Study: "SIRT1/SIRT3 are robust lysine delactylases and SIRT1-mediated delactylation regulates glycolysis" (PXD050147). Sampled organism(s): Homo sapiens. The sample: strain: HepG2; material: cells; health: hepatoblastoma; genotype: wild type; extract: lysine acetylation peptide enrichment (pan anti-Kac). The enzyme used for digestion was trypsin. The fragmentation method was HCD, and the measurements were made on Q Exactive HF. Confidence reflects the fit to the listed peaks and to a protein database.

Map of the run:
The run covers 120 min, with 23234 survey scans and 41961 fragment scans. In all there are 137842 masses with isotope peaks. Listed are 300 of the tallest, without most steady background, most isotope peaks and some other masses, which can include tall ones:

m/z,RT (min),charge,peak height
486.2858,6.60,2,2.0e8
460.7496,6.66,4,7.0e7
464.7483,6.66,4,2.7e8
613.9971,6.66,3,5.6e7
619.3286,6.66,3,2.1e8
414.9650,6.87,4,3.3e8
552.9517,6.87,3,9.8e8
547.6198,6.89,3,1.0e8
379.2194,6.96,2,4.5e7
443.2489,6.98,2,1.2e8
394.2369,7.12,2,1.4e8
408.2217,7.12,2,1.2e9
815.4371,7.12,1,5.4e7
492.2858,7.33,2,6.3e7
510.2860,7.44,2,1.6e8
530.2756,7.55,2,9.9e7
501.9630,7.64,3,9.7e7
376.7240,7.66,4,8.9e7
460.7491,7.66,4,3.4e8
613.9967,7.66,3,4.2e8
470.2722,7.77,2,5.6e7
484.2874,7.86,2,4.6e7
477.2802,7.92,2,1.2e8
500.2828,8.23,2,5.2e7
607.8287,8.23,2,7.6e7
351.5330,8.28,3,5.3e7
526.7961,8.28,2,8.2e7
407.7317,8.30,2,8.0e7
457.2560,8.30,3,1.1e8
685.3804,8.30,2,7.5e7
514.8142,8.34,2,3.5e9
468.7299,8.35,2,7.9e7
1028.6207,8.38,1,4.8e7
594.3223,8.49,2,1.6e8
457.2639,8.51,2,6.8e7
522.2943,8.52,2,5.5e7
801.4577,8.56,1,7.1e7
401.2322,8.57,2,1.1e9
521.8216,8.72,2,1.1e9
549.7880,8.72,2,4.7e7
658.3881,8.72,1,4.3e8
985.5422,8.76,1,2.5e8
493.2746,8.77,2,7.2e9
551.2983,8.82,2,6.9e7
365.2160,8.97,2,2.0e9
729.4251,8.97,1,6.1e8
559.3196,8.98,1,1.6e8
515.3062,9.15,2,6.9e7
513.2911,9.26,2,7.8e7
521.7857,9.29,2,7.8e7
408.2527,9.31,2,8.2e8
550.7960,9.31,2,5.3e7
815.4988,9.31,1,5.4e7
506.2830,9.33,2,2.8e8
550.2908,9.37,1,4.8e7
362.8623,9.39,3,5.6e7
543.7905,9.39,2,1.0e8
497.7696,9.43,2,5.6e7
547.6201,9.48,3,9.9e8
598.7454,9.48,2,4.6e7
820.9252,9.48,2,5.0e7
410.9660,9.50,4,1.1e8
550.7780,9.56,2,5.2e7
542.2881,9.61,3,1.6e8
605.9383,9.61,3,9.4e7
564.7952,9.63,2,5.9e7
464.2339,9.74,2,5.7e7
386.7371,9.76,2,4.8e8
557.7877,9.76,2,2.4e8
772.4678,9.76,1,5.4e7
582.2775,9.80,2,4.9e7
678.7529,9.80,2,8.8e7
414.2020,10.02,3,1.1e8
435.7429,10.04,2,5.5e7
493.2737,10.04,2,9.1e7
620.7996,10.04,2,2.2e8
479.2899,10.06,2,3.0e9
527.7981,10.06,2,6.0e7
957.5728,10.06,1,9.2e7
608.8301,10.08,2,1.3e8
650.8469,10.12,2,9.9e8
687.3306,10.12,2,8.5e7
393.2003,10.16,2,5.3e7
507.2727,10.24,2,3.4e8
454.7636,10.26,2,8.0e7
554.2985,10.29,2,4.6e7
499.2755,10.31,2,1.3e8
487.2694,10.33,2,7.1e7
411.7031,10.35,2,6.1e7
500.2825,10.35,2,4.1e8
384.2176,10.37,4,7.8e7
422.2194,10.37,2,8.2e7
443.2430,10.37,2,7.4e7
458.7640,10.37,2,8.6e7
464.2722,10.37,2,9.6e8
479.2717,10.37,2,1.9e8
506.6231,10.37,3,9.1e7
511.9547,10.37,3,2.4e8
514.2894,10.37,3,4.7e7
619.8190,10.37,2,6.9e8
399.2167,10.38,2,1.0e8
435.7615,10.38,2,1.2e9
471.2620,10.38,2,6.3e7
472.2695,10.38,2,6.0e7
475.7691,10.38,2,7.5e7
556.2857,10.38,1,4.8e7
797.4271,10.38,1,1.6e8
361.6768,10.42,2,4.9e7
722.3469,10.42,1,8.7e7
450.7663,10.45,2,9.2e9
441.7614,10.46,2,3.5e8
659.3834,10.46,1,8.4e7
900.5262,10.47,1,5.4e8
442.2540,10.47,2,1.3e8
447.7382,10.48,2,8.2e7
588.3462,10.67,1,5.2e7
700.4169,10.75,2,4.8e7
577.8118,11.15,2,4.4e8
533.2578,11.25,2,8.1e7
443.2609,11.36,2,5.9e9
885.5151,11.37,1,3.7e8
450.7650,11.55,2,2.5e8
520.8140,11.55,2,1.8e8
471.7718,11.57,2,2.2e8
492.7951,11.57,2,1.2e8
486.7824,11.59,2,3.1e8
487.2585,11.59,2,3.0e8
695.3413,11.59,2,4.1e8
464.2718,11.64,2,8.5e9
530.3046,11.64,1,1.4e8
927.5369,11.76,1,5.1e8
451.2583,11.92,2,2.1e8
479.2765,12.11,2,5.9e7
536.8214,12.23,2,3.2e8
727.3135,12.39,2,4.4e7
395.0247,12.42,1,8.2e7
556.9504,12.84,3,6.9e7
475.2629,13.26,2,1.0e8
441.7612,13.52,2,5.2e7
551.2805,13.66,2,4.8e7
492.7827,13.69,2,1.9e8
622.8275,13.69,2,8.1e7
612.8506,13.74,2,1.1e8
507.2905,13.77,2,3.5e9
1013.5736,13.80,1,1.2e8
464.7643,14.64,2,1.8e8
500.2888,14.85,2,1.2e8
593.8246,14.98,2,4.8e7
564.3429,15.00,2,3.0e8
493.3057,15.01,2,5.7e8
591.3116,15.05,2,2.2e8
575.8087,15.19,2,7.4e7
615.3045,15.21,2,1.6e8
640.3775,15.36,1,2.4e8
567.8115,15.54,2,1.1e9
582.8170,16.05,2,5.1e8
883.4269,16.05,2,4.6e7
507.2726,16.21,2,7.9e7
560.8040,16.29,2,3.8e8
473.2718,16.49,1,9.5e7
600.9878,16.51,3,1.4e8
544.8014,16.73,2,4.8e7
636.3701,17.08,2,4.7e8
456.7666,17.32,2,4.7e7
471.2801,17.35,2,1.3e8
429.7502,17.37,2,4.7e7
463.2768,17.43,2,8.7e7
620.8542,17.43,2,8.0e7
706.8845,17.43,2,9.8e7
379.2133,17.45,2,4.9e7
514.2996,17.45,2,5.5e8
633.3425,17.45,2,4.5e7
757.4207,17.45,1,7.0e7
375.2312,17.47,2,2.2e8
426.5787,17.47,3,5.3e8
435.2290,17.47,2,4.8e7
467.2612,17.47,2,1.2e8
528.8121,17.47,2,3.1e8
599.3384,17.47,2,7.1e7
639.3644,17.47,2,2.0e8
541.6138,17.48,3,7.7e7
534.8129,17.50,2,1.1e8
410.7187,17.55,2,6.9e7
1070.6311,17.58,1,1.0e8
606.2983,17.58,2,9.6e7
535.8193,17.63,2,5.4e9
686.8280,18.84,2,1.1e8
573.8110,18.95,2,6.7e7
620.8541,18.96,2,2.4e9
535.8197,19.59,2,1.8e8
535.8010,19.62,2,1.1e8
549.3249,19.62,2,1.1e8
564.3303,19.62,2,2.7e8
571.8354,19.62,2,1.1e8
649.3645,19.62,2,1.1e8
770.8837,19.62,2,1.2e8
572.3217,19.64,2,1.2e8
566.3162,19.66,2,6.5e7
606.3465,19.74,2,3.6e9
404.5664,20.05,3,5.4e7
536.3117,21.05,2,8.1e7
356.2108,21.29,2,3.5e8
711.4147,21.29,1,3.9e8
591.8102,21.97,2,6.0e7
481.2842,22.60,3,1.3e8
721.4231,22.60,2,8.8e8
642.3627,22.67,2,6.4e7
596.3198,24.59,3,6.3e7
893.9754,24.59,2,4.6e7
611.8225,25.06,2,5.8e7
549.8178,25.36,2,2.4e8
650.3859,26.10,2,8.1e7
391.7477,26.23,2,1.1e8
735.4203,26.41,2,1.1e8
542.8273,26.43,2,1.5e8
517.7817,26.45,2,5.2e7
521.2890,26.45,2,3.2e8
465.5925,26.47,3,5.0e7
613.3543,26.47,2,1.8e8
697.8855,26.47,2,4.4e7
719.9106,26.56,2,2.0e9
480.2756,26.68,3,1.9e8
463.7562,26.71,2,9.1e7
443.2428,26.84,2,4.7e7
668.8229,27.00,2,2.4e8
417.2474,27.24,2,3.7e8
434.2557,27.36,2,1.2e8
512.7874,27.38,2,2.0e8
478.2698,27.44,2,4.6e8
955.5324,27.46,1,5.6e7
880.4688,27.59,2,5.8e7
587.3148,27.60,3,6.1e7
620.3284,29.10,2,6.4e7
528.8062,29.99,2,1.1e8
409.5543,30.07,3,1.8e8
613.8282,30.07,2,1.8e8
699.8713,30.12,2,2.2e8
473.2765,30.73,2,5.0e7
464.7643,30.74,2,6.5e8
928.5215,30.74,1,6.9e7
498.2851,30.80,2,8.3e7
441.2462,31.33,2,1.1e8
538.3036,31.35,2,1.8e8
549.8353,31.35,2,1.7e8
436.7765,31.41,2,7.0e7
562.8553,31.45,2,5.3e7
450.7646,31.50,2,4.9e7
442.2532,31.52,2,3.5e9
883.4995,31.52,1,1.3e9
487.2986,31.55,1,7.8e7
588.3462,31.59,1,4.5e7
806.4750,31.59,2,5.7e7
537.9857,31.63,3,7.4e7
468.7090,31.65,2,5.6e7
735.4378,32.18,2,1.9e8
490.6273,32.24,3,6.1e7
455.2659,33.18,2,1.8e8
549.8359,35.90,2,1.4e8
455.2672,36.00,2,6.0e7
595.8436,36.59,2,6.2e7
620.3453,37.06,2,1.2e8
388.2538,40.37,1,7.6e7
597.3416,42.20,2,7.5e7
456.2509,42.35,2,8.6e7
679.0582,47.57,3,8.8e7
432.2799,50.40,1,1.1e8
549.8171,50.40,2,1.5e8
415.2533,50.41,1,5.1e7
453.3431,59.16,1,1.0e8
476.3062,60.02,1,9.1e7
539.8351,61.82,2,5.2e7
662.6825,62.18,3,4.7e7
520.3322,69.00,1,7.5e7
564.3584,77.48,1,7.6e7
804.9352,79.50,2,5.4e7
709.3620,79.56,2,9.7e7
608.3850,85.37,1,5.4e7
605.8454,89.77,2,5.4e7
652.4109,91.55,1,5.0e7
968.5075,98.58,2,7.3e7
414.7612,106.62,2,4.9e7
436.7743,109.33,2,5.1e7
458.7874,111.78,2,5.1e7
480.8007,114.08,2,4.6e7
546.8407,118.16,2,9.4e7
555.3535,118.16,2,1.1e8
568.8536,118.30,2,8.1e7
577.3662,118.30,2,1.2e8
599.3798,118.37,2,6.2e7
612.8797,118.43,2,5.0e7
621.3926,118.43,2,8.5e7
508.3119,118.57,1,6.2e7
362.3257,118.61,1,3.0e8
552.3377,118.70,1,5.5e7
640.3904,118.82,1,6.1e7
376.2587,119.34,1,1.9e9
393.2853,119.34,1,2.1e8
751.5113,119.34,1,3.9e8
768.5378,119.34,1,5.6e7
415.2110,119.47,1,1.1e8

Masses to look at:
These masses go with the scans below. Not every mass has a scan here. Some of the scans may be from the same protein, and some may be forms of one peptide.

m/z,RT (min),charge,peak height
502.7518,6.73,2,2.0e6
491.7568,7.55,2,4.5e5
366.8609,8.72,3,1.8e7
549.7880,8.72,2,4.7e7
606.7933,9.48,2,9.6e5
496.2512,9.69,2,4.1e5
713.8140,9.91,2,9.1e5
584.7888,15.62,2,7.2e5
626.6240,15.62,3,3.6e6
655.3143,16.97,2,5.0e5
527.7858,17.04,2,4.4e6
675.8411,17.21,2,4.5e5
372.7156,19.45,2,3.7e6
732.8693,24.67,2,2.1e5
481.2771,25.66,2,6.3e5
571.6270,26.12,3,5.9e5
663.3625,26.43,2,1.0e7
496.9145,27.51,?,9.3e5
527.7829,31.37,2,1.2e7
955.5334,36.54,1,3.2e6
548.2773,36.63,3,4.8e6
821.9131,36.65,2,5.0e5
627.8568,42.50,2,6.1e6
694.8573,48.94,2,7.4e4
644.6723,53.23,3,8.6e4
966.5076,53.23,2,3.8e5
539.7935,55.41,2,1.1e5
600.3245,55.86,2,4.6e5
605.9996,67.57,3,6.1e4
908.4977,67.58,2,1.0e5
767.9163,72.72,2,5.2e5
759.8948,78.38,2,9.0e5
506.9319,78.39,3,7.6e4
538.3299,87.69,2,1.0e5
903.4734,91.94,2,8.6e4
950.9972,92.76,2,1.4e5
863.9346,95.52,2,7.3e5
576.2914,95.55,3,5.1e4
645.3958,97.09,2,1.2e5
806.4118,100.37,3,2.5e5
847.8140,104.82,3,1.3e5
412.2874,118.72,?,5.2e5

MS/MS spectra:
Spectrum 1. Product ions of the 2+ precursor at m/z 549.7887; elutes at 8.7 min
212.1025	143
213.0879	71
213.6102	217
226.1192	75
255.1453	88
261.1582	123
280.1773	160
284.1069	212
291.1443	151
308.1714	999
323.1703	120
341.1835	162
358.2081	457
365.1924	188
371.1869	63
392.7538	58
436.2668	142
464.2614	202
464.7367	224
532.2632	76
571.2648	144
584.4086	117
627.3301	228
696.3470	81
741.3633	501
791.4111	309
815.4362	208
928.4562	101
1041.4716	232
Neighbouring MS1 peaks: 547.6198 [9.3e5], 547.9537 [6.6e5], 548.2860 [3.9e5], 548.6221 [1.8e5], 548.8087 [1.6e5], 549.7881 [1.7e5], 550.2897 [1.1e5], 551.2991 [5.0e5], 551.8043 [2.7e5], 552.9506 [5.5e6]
Assigned peaks:
261.16 → y2
358.21 → y3
791.41 → y7
928.46 → y8
464.74 → y8^2
308.17 → b2
365.19 → b3
464.26 → b4
627.33 → b5
741.36 → b6
371.19 → b6^2
341.18 → y3-NH3
291.14 → b2-NH3
280.18 → a2
436.27 → a4
212.10 → internal NP
Matches:
1) K[+42.0106]HGVYNPNK (confidence 0.90)
2) [+42.0106]-KHGVYNPNK (confidence 0.10)

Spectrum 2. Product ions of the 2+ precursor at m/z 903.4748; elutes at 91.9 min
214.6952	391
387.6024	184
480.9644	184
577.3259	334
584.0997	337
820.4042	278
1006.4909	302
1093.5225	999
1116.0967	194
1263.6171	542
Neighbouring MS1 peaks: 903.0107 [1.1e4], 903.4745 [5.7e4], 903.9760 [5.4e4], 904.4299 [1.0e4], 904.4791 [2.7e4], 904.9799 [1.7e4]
Assigned peaks:
577.33 → y5
820.40 → y7
1006.49 → y8
1093.52 → y9
1263.62 → y10
Matches:
1) AIASSLK[+42.0106]SWNETLTSR (confidence 0.90)

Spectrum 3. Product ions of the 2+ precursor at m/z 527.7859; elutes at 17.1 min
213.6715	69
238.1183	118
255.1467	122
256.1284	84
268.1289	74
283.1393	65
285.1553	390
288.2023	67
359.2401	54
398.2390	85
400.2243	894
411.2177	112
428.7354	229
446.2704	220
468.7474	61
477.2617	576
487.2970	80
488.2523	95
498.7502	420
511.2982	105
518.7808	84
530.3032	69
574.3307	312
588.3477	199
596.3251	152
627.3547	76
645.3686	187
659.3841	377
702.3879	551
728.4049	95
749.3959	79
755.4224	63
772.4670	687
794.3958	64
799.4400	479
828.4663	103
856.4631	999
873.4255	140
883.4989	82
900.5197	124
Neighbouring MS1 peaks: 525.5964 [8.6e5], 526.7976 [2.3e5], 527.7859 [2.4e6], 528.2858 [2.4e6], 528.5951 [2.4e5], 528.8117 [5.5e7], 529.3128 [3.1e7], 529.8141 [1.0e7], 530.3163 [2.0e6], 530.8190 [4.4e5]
Assigned peaks:
288.20 → y2
359.24 → y3
446.27 → y4
574.33 → y5
645.37 → y6
702.39 → y7
799.44 → y8
400.22 → y8^2
856.46 → y9
428.74 → y9^2
477.26 → y10^2
256.13 → b3
627.35 → y6-H2O
468.75 → y10-NH3^2
238.12 → b3-H2O
518.78 → prec-H2O^2
283.14 → internal GPGA
Matches:
1) TPGPGAQSALR (confidence 0.99)

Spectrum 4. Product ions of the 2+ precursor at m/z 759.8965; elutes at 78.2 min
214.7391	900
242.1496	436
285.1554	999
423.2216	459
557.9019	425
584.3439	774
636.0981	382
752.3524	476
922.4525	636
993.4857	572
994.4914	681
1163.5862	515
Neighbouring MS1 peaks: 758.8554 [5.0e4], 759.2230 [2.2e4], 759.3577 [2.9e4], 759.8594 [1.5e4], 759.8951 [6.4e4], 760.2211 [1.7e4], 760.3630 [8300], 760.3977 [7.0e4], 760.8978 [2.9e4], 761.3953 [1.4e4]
Assigned peaks:
423.22 → y3
752.35 → y6
922.45 → y8
993.49 → y9
1163.59 → y10
285.16 → b3
242.15 → internal AK[+42.0106]
994.49 → y9 M+1
Matches:
1) ANVAK[+42.0106]AGLVDDFEK (confidence 0.90)

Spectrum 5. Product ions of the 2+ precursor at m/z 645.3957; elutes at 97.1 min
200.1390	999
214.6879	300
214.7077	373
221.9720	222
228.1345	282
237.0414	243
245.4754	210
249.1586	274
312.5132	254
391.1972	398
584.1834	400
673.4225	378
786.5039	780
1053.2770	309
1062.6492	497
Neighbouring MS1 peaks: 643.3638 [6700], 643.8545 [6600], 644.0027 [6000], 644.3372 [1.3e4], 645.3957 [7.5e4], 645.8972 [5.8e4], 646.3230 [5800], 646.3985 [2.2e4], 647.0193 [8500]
Assigned peaks:
673.42 → y6
786.50 → y7
1062.65 → y9
228.13 → b2
391.20 → b3
200.14 → a2
Matches:
1) NLYIISVK[+42.0106]GIK (confidence 0.85)
2) NLYIISVKGIK[+42.0106] (confidence 0.05)

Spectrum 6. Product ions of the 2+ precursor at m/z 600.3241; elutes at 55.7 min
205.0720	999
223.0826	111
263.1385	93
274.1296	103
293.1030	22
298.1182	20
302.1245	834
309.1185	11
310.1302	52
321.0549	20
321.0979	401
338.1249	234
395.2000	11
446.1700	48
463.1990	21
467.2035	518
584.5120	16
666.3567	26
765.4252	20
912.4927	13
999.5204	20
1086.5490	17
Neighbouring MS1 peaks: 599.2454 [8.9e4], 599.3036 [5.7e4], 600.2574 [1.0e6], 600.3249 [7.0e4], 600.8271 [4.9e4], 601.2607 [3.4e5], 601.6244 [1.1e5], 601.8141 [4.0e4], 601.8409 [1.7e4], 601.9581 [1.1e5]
Assigned peaks:
395.20 → y3
666.36 → y5
765.43 → y6
912.49 → y7
999.52 → y8
1086.55 → y9
Matches:
1) LSSFVTK[+42.0106]GYR (confidence 0.90)

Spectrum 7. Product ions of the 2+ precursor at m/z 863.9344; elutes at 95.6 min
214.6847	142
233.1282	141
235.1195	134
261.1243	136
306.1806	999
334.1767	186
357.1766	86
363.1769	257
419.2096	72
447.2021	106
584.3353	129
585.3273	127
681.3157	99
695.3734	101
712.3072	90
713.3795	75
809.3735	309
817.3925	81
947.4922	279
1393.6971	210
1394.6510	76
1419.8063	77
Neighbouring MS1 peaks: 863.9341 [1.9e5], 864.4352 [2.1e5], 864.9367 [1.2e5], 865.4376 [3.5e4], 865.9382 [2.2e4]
Assigned peaks:
585.33 → y5
713.38 → y6
947.49 → y8
1393.70 → y11
334.18 → b2
357.18 → y3-H2O
695.37 → y6-H2O
306.18 → a2
233.13 → internal YP-CO
235.12 → internal PH
261.12 → internal YP
363.18 → internal PHQ
447.20 → internal PYW
681.32 → internal PYWPH
809.37 → internal PYWPHQ
Matches:
1) K[+42.0106]YPYWPHQPIENL (confidence 0.90)

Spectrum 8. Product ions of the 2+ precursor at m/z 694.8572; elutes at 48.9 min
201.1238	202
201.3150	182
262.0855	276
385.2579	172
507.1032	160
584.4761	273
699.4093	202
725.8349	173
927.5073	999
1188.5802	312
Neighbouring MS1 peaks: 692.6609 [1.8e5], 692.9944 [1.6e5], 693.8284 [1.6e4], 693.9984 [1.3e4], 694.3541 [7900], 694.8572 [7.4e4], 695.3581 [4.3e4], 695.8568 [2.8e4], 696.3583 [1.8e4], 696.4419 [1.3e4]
Assigned peaks:
385.26 → y3
699.41 → y6
927.51 → y8
1188.58 → y10
201.12 → b2
262.09 → internal TC[+57.0215]
Matches:
1) TVTC[+57.0215]PMSGK[+42.0106]PLR (confidence 0.90)

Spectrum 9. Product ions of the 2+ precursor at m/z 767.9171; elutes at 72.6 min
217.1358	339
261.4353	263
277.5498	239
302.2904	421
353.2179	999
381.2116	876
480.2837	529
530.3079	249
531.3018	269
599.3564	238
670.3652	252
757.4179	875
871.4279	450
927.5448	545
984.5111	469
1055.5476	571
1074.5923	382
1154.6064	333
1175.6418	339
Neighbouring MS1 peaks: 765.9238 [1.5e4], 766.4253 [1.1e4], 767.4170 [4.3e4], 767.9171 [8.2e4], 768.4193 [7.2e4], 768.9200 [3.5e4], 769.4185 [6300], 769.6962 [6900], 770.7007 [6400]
Assigned peaks:
670.37 → y5
871.43 → y7
984.51 → y8
1055.55 → y9
1154.61 → y10
381.21 → b4
480.28 → b5
353.22 → a4
Matches:
1) [-17.0265]-QLGVVALNSHK[+42.0106]SEK (confidence 0.85)
2) [-17.0265]-QLGVVALNSHKSEK[+42.0106] (confidence 0.05)

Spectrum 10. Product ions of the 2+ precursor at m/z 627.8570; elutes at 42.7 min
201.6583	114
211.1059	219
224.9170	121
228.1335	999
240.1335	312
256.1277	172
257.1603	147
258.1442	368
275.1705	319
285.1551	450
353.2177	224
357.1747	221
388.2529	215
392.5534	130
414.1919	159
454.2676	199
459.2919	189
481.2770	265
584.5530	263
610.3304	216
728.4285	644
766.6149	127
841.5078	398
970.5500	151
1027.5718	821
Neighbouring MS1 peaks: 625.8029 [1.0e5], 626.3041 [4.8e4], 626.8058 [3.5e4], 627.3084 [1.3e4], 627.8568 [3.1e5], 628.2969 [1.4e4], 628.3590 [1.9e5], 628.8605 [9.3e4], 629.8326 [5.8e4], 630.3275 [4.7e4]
Assigned peaks:
275.17 → y2
388.25 → y3
459.29 → y4
728.43 → y7
841.51 → y8
970.55 → y9
1027.57 → y10
228.13 → b2
285.16 → b3
414.19 → b4
258.14 → y2-NH3
211.11 → b2-NH3
257.16 → a3
240.13 → internal PAA
353.22 → internal PAAI
357.17 → internal K[+42.0106]GE
481.28 → internal PAAIQ
Matches:
1) GK[+42.0106]GEITPAAIQK (confidence 0.98)

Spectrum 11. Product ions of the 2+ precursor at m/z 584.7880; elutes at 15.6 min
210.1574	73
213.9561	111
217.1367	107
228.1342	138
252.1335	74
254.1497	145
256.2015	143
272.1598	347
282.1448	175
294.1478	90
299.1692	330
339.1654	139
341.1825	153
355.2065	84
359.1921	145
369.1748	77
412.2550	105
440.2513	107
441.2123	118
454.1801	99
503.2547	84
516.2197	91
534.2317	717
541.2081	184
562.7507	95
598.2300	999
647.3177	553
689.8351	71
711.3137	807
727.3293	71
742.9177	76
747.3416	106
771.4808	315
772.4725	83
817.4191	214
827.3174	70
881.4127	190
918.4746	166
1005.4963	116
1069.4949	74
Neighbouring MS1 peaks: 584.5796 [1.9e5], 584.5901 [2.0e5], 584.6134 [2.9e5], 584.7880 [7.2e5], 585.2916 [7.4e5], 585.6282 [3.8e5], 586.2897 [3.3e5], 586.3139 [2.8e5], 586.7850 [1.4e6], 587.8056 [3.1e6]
Assigned peaks:
294.15 → y2
454.18 → y3
541.21 → y4
598.23 → y5
711.31 → y6
881.41 → y7
441.21 → y7^2
1069.49 → y9
534.23 → y5-CH4SO
647.32 → y6-CH4SO
817.42 → y7-CH4SO
1005.50 → y9-CH4SO
440.25 → b4-H2O
341.18 → internal STK[+42.0106]-H2O
359.19 → internal STK[+42.0106]
Matches:
1) VSTK[+42.0106]IGSC[+57.0215]M[+15.9949]K (confidence 0.99)

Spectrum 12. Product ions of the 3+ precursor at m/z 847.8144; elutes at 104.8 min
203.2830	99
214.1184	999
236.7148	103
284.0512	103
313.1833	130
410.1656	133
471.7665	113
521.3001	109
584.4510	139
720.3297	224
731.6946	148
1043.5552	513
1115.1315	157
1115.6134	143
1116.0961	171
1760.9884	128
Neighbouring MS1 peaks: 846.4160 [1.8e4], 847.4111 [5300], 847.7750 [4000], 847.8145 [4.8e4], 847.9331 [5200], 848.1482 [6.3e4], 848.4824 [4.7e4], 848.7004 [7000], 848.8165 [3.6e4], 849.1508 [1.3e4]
Assigned peaks:
720.33 → y6
1043.56 → y9
1115.13 → y21^2
214.12 → b2
313.18 → b3
Matches:
1) VNVPVIGGHAGK[+42.0106]TIIPLISQC[+57.0215]TPK (confidence 0.60)

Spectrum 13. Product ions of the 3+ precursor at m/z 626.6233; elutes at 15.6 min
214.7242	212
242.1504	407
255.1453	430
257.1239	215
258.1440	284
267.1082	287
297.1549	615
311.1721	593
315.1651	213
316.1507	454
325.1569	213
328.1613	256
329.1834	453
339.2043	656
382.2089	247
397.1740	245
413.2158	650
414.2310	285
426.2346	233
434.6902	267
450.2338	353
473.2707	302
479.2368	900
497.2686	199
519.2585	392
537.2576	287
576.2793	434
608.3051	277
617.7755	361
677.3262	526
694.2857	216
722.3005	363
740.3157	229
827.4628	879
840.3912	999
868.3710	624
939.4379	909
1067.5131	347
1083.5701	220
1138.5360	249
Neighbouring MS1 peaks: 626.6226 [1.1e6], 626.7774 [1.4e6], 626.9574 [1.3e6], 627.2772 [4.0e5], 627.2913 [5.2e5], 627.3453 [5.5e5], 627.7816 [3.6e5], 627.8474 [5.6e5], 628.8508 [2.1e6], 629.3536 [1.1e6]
Assigned peaks:
413.22 → y3
576.28 → y4
677.33 → y5
840.39 → y6
1067.51 → y9
479.24 → b4
740.32 → b6
868.37 → b8
434.69 → b8^2
258.14 → y2-H2O
722.30 → b6-H2O
397.17 → b7-H2O^2
939.44 → prec^2
Matches:
1) HGK[+42.0106]NC[+57.0215]TAGAVYTYHEK (confidence 0.98)

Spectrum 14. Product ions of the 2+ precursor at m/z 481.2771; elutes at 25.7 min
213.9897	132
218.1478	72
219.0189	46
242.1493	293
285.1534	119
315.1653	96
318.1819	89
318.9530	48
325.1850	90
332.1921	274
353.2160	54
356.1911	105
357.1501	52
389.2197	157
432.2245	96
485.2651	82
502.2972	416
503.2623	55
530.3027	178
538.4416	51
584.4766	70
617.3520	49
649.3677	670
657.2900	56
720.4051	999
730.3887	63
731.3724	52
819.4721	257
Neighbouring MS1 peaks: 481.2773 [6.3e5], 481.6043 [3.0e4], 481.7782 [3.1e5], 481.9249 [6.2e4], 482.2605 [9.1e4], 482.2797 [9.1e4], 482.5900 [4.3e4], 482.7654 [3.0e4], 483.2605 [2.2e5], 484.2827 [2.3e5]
Assigned peaks:
218.15 → y2
332.19 → y3
502.30 → y4
649.37 → y5
325.19 → y5^2
720.41 → y6
819.47 → y7
242.15 → b3
315.17 → y3-NH3
485.27 → y4-NH3
285.15 → internal K[+42.0106]N
318.18 → internal FK[+42.0106]
356.19 → internal K[+42.0106]NA
389.22 → internal AFK[+42.0106]
432.22 → internal FK[+42.0106]N
503.26 → internal AFK[+42.0106]N
Matches:
1) AAVAFK[+42.0106]NAK (confidence 0.99)

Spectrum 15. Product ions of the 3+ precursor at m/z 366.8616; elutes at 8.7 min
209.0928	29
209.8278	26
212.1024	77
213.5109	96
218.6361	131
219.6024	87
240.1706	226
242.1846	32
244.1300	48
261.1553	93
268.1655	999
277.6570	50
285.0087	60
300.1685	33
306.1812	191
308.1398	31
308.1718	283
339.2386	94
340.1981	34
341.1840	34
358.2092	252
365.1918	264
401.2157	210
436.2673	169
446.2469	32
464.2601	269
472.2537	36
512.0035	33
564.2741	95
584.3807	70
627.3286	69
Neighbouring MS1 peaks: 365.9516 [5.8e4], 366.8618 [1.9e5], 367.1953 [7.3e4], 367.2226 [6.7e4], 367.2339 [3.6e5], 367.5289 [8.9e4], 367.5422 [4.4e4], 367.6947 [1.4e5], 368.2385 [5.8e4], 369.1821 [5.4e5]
Same neutral mass as scan 1, in a different charge state and at about the same time. Shared peaks include scan 1's b2, b3, b4, b5, y2 and y3.
Assigned peaks:
261.16 → y2
358.21 → y3
472.25 → y4
308.17 → b2
365.19 → b3
464.26 → b4
627.33 → b5
244.13 → y2-NH3
340.20 → y3-H2O
341.18 → y3-NH3
446.25 → b4-H2O
436.27 → a4
Matches:
1) K[+42.0106]HGVYNPNK (confidence 0.98)

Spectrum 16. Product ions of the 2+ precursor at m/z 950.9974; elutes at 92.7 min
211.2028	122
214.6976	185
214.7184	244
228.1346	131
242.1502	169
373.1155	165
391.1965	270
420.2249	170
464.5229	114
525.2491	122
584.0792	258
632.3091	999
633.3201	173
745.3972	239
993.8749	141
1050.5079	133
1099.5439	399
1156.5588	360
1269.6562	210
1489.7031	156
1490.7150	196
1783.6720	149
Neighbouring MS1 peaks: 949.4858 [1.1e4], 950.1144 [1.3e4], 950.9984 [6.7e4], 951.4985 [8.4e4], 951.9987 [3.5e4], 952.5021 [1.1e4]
Assigned peaks:
420.22 → y3
632.31 → y5
745.40 → y6
1099.54 → y9
1156.56 → y10
1269.66 → y11
242.15 → b3
228.13 → internal K[+42.0106]G
373.12 → internal PDC[+57.0215]
391.20 → internal K[+42.0106]GY
Matches:
1) AAVK[+42.0106]GYLGPEQLPDC[+57.0215]LK (confidence 0.90)

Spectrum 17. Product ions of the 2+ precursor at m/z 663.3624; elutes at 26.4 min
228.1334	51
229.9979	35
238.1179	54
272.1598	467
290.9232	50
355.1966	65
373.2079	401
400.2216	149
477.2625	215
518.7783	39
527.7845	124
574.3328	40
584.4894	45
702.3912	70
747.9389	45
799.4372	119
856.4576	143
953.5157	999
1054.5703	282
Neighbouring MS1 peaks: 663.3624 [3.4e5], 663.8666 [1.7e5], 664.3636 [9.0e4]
Against scan 3, this peptide measures about 271.15 Da heavier. Recurring here: that scan's y5, y7, y8, y8^2, y9 and y10^2.
Assigned peaks:
574.33 → y5
702.39 → y7
799.44 → y8
400.22 → y8^2
856.46 → y9
953.52 → y10
477.26 → y10^2
1054.57 → y11
527.78 → y11^2
272.16 → b2
373.21 → b3
518.78 → y11-H2O^2
355.20 → b3-H2O
Matches:
1) TK[+42.0106]TPGPGAQSALR (confidence 0.95)

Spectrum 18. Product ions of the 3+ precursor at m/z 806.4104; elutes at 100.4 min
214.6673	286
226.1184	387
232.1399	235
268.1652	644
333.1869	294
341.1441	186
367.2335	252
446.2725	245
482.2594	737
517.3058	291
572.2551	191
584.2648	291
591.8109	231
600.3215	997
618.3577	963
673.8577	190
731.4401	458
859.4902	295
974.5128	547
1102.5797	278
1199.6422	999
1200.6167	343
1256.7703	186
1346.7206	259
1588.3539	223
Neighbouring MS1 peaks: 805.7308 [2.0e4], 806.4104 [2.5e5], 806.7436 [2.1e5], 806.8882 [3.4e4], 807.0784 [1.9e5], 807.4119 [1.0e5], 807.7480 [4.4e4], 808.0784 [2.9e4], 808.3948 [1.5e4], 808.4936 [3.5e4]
Assigned peaks:
232.14 → y2
333.19 → y3
446.27 → y4
517.31 → y5
618.36 → y6
731.44 → y7
859.49 → y8
974.51 → y9
1102.58 → y10
1199.64 → y11
600.32 → y11^2
1346.72 → y12
673.86 → y12^2
591.81 → y11-NH3^2
572.26 → b5-H2O
226.12 → internal PQ
268.17 → internal PK[+42.0106]
341.14 → internal PQD
367.23 → internal PK[+42.0106]V
482.26 → internal PK[+42.0106]VD
Matches:
1) ISQC[+57.0215]TPK[+42.0106]VDFPQDQLTALTGR (confidence 0.99)

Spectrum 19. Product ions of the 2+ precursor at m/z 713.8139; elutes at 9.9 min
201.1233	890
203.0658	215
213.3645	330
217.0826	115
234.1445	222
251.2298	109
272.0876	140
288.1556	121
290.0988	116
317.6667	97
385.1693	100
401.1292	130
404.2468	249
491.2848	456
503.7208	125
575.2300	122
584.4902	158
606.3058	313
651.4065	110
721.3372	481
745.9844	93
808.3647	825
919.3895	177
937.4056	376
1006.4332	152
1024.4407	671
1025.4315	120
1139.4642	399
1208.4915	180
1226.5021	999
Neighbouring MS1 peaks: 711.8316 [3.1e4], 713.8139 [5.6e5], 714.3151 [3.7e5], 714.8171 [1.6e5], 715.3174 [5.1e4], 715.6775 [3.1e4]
Assigned peaks:
234.14 → y2
404.25 → y3
491.28 → y4
606.31 → y5
721.34 → y6
808.36 → y7
937.41 → y8
1024.44 → y9
1139.46 → y10
1226.50 → y11
201.12 → b2
288.16 → b3
919.39 → y8-H2O
1006.43 → y9-H2O
503.72 → y9-H2O^2
1208.49 → y11-H2O
385.17 → b4-H2O
203.07 → internal SD
217.08 → internal SE
272.09 → internal SDS-H2O
290.10 → internal SDS
Matches:
1) SLSDSESDDSK[+42.0106]SK (confidence 0.98)

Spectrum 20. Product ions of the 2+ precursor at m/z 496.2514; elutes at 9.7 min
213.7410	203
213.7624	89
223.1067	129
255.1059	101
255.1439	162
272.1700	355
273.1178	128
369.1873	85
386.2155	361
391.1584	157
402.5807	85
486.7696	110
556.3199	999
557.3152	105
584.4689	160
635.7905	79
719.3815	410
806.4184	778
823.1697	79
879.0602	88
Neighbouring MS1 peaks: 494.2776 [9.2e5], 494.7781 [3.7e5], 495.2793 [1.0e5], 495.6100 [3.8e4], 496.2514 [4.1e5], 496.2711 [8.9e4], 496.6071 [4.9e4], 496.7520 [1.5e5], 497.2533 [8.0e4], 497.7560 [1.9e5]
Assigned peaks:
272.17 → y2
386.22 → y3
556.32 → y4
719.38 → y5
806.42 → y6
273.12 → b3
255.14 → y2-NH3
369.19 → y3-NH3
255.11 → b3-H2O
Matches:
1) ANSYK[+42.0106]NPR (confidence 0.99)

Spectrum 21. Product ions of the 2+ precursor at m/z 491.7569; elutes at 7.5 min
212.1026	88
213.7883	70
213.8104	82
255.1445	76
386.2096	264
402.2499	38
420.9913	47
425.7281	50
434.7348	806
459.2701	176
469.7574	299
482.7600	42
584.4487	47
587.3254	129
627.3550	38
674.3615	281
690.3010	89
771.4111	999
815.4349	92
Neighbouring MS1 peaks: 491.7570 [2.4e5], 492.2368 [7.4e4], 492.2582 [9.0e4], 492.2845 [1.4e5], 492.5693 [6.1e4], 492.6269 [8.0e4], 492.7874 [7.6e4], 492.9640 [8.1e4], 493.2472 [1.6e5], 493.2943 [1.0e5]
Assigned peaks:
402.25 → y3
459.27 → y4
587.33 → y5
674.36 → y6
771.41 → y7
386.21 → y7^2
434.73 → y8^2
212.10 → b3
425.73 → y8-H2O^2
482.76 → prec-H2O^2
Matches:
1) GGPPSQGGK[+42.0106]R (confidence 0.99)

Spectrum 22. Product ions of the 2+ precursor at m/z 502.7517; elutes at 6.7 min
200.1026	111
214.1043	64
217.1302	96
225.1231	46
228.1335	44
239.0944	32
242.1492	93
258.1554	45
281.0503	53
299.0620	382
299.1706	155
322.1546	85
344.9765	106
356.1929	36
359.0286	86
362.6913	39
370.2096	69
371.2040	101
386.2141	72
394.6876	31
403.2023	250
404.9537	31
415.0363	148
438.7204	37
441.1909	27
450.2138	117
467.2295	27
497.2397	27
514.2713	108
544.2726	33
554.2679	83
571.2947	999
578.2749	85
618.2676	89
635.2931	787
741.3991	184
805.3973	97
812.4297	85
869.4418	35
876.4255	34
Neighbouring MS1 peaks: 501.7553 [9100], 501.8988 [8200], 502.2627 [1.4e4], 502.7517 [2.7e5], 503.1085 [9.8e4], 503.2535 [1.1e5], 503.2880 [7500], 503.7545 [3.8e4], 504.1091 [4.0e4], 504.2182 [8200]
Assigned peaks:
322.15 → y2
450.21 → y3
578.27 → y4
635.29 → y5
805.40 → y6
403.20 → y6^2
876.43 → y7
438.72 → y7^2
467.23 → y8^2
200.10 → b3
370.21 → b4
258.16 → y2-CH4SO
386.21 → y3-CH4SO
514.27 → y4-CH4SO
571.29 → y5-CH4SO
618.27 → y5-NH3
741.40 → y6-CH4SO
371.20 → y6-CH4SO^2
394.69 → y6-NH3^2
299.17 → internal GAK[+42.0106]
356.19 → internal K[+42.0106]GQ
Matches:
1) AGAK[+42.0106]GQQM[+15.9949]R (confidence 0.99)

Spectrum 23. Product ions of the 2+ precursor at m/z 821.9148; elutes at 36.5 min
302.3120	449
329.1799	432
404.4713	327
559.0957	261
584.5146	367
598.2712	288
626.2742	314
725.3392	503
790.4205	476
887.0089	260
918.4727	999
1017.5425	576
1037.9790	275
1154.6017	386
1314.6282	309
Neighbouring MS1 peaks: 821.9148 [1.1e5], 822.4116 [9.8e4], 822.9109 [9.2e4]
Assigned peaks:
790.42 → y6
918.47 → y7
1017.54 → y8
1154.60 → y9
1314.63 → y10
329.18 → b3
626.27 → b5
725.34 → b6
598.27 → a5
Matches:
1) TGK[+42.0106]C[+57.0215]HVQTIQLC[+57.0215]R (confidence 0.85)

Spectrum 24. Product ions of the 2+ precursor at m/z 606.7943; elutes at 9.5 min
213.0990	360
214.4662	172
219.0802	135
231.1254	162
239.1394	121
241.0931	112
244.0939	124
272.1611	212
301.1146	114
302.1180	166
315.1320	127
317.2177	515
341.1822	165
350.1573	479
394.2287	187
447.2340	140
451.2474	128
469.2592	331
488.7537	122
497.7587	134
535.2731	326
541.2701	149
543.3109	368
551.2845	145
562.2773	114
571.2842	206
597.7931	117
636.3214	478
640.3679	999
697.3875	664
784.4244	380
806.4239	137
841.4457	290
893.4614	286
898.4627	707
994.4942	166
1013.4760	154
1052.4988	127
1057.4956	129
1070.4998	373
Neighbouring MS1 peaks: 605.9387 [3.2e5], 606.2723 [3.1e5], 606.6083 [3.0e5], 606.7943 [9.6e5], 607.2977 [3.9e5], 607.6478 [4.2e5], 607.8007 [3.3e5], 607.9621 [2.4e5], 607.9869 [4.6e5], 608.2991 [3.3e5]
Assigned peaks:
317.22 → y2
543.31 → y4
640.37 → y5
697.39 → y6
784.42 → y7
841.45 → y8
898.46 → y9
1013.48 → y10
1070.50 → y11
571.28 → y12^2
315.13 → b4
1052.50 → y11-H2O
562.28 → y12-H2O^2
597.79 → prec-H2O^2
244.09 → internal AGD
301.11 → internal AGDG
Matches:
1) AAGDGGSGPPEK[+42.0106]K (confidence 0.80)
2) AAGDGGSGPPEKK[+42.0106] (confidence 0.15)

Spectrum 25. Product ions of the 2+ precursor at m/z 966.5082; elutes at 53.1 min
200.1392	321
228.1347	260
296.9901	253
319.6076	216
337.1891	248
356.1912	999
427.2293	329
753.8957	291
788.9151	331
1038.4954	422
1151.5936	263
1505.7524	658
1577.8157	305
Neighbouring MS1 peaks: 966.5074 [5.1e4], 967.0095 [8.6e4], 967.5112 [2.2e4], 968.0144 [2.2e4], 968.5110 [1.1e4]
Assigned peaks:
1038.50 → y11
1151.59 → y12
1505.75 → y15
788.92 → y16^2
228.13 → b2
356.19 → b3
427.23 → b4
200.14 → a2
Matches:
1) NLQAPSK[+42.0106]LTNSSSTGTVGK (confidence 0.90)

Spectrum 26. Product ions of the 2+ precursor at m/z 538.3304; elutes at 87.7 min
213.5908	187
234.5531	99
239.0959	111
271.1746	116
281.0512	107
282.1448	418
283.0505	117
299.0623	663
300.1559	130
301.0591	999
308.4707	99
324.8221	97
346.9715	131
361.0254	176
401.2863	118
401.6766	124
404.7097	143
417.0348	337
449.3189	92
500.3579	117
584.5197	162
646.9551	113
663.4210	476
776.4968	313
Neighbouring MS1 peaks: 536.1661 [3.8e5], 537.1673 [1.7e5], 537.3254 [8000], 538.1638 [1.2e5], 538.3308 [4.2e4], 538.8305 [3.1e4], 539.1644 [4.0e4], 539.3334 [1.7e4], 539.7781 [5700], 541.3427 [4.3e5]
Assigned peaks:
401.29 → y3
500.36 → y4
663.42 → y5
776.50 → y6
300.16 → b2
271.17 → y2-NH3
282.14 → b2-H2O
Matches:
1) EK[+42.0106]IYVLLR (confidence 0.98)

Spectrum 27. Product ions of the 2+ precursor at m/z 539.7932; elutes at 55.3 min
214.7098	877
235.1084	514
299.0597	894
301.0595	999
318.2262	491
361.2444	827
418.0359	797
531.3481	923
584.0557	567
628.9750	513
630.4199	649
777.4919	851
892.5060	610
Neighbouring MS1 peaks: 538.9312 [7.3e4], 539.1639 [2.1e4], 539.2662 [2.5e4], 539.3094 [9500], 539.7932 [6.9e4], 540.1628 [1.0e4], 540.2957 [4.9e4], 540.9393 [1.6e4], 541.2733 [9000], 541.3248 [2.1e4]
Assigned peaks:
361.24 → y3
531.35 → y4
630.42 → y5
777.49 → y6
892.51 → y7
Matches:
1) GEDFVK[+42.0106]TLK (confidence 0.98)

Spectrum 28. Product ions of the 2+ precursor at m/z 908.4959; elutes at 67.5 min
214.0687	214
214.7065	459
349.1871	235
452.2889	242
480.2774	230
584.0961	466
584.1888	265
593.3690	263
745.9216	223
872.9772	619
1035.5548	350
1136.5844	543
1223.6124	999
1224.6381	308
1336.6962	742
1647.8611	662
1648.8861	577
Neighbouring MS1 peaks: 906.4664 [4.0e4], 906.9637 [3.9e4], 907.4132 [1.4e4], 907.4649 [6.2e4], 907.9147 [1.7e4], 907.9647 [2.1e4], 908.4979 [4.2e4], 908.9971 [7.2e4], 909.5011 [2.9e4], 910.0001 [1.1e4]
Assigned peaks:
1035.55 → y10
1136.58 → y11
1223.61 → y12
1336.70 → y13
1647.86 → y16
872.98 → y17^2
480.28 → b5
593.37 → b6
349.19 → b4-H2O
Matches:
1) APPTLLSTSSGGK[+42.0106]STITR (confidence 0.90)

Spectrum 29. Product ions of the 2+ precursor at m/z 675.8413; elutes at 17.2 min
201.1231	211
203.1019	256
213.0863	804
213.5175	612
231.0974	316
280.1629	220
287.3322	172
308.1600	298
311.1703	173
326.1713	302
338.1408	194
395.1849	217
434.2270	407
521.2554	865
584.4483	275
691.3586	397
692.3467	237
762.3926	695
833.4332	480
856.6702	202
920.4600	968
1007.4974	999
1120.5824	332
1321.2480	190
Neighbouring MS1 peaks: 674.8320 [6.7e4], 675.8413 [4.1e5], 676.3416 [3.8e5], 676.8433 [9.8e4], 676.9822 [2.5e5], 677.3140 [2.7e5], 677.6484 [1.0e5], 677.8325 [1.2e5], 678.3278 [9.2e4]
Assigned peaks:
434.23 → y4
521.26 → y5
691.36 → y6
762.39 → y7
833.43 → y8
920.46 → y9
1007.50 → y10
1120.58 → y11
231.10 → b2
213.09 → b2-H2O
326.17 → b3-H2O
203.10 → a2
201.12 → internal LS
Matches:
1) ETLSSAAK[+42.0106]SGTEK (confidence 0.99)

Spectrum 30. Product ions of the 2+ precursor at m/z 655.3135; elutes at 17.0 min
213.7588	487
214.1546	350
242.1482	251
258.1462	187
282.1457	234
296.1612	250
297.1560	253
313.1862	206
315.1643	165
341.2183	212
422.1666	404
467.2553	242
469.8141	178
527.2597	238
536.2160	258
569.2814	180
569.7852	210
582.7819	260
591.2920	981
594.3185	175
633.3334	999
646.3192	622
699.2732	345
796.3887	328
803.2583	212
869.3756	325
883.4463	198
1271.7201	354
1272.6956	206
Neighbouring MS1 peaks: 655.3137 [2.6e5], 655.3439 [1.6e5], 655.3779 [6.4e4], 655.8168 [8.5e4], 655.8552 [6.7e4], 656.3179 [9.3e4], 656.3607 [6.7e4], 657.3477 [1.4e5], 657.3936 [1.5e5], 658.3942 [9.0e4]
Assigned peaks:
422.17 → y3
536.22 → y4
699.27 → y5
869.38 → y6
591.29 → y9^2
242.15 → b2
313.19 → b3
296.16 → b3-NH3
594.32 → b5-NH3
214.15 → a2
Matches:
1) QLAQK[+42.0106]YNC[+57.0215]DK (confidence 0.99)

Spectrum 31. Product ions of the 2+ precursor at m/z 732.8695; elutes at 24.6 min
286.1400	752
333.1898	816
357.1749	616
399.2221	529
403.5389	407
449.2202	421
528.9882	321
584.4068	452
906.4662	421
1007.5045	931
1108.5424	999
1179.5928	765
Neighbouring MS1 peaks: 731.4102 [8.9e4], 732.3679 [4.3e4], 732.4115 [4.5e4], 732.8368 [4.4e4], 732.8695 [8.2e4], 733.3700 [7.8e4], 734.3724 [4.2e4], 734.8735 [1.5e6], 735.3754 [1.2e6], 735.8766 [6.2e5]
Assigned peaks:
906.47 → y9
1007.50 → y10
1108.54 → y11
1179.59 → y12
286.14 → b2
357.17 → b3
Matches:
1) DK[+42.0106]ATTSGSNSISVR (confidence 0.60)
2) [+42.0106]-DKATTSGSNSISVR (confidence 0.30)

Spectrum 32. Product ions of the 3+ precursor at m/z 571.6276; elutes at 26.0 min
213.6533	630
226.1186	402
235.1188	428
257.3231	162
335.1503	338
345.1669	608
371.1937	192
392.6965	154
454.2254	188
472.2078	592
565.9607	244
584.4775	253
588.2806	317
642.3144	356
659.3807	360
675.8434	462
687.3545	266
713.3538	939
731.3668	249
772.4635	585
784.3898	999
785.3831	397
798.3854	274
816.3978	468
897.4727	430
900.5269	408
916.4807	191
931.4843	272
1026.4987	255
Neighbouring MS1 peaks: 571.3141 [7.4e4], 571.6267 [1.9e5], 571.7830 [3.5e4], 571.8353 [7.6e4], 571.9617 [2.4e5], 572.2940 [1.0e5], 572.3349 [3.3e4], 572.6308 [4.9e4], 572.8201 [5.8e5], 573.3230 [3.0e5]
Assigned peaks:
335.15 → y2
472.21 → y3
642.31 → y4
713.35 → y5
784.39 → y6
392.70 → y6^2
897.47 → y7
1026.50 → y8
675.84 → y12^2
235.12 → b2
588.28 → b6
687.35 → b7
816.40 → b8
731.37 → y13-NH3^2
345.17 → b3-H2O
798.39 → b8-H2O
226.12 → internal PQ
454.23 → internal PGAVE
Matches:
1) HPQPGAVELAAK[+42.0106]HC[+57.0215]R (confidence 0.99)

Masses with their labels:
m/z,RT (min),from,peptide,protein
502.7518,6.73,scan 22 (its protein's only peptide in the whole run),AGAK[+42.0106]GQQM[+15.9949]R,EBNA1BP2 (rests on one peptide)
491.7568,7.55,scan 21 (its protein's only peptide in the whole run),GGPPSQGGK[+42.0106]R,RRS1 (rests on one peptide)
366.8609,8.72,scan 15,K[+42.0106]HGVYNPNK,MDH2
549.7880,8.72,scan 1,K[+42.0106]HGVYNPNK (site uncertain),MDH2
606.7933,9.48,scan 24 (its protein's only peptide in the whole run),AAGDGGSGPPEK[+42.0106]K (site uncertain),RNF40 (rests on one peptide)
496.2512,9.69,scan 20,ANSYK[+42.0106]NPR,ANKLE2
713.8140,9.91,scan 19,SLSDSESDDSK[+42.0106]SK,CBX3
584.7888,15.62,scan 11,VSTK[+42.0106]IGSC[+57.0215]M[+15.9949]K,CAD
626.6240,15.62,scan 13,HGK[+42.0106]NC[+57.0215]TAGAVYTYHEK,NOSIP
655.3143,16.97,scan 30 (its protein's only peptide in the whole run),QLAQK[+42.0106]YNC[+57.0215]DK,UBA52 (rests on one peptide)
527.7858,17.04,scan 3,TPGPGAQSALR,RPS14
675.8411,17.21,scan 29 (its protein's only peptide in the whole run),ETLSSAAK[+42.0106]SGTEK,EML4 (rests on one peptide)
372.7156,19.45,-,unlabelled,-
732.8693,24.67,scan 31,DK[+42.0106]ATTSGSNSISVR (site uncertain),ANKLE2
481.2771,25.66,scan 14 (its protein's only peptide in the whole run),AAVAFK[+42.0106]NAK,NAPG (rests on one peptide)
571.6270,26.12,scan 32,HPQPGAVELAAK[+42.0106]HC[+57.0215]R,CAD
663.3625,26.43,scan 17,TK[+42.0106]TPGPGAQSALR,RPS14
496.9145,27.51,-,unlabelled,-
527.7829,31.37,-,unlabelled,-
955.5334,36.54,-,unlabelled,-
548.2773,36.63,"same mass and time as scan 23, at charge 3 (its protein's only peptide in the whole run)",TGK[+42.0106]C[+57.0215]HVQTIQLC[+57.0215]R,PES1 (rests on one peptide)
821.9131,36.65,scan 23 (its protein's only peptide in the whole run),TGK[+42.0106]C[+57.0215]HVQTIQLC[+57.0215]R,PES1 (rests on one peptide)
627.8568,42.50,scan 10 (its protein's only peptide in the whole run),GK[+42.0106]GEITPAAIQK,SS18 (rests on one peptide)
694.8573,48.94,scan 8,TVTC[+57.0215]PMSGK[+42.0106]PLR,NOSIP
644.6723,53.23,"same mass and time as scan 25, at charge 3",NLQAPSK[+42.0106]LTNSSSTGTVGK,UBN2
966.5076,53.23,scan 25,NLQAPSK[+42.0106]LTNSSSTGTVGK,UBN2
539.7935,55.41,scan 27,GEDFVK[+42.0106]TLK,MDH2
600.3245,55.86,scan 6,LSSFVTK[+42.0106]GYR,CAD
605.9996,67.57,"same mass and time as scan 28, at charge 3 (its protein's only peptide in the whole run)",APPTLLSTSSGGK[+42.0106]STITR,SMTN (rests on one peptide)
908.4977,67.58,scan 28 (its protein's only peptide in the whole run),APPTLLSTSSGGK[+42.0106]STITR,SMTN (rests on one peptide)
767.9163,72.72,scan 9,[-17.0265]-QLGVVALNSHK[+42.0106]SEK (site uncertain),UBN2
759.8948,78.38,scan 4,ANVAK[+42.0106]AGLVDDFEK,ATP5PD
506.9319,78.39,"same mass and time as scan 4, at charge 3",ANVAK[+42.0106]AGLVDDFEK,ATP5PD
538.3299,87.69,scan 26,EK[+42.0106]IYVLLR,ERH
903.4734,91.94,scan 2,AIASSLK[+42.0106]SWNETLTSR,ATP5PD
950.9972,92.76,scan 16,AAVK[+42.0106]GYLGPEQLPDC[+57.0215]LK,MDH2
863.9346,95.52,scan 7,K[+42.0106]YPYWPHQPIENL,ATP5PD
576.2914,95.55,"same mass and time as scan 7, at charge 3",K[+42.0106]YPYWPHQPIENL,ATP5PD
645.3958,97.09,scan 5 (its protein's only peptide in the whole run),NLYIISVK[+42.0106]GIK (site uncertain),RPL23 (rests on one peptide)
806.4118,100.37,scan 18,ISQC[+57.0215]TPK[+42.0106]VDFPQDQLTALTGR,MDH2
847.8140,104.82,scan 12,VNVPVIGGHAGK[+42.0106]TIIPLISQC[+57.0215]TPK (uncertain),"MDH2, if the peptide is right"
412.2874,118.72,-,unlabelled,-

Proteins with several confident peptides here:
- Scans 1, 15, 16, 18 and 27: 4 peptides of Malate dehydrogenase, mitochondrial (MDH2, P40926). These scans cover residues 75-91, 157-165, 209-229 and 330-338 of its 338 residues. Scan 12 may belong here too.
- Scans 2, 4 and 7: 3 peptides of ATP synthase peripheral stalk subunit d, mitochondrial (ATP5PD, O75947). These scans cover residues 26-41, 59-72 and 149-161 of its 161 residues.
- Scans 3 and 17: 2 peptides of Small ribosomal subunit protein uS11 (RPS14, P62263). These scans cover residues 105-117 of its 151 residues.
- Scans 6, 11 and 32: 3 peptides of Multifunctional protein CAD (CAD, P27708). These scans cover residues 751-760, 1405-1414 and 2025-2039 of its 2225 residues.
- Scans 8 and 13: 2 peptides of Nitric oxide synthase-interacting protein (NOSIP, Q9Y314). These scans cover residues 4-19 and 182-193 of its 301 residues.
- Scans 9 and 25: 2 peptides of Ubinuclein-2 (UBN2, Q6ZU65). These scans cover residues 300-313 and 1142-1160 of its 1347 residues.
- Scans 20 and 31: 2 peptides of Ankyrin repeat and LEM domain-containing protein 2 (ANKLE2, Q86XL3). These scans cover residues 298-305 and 625-638 of its 938 residues.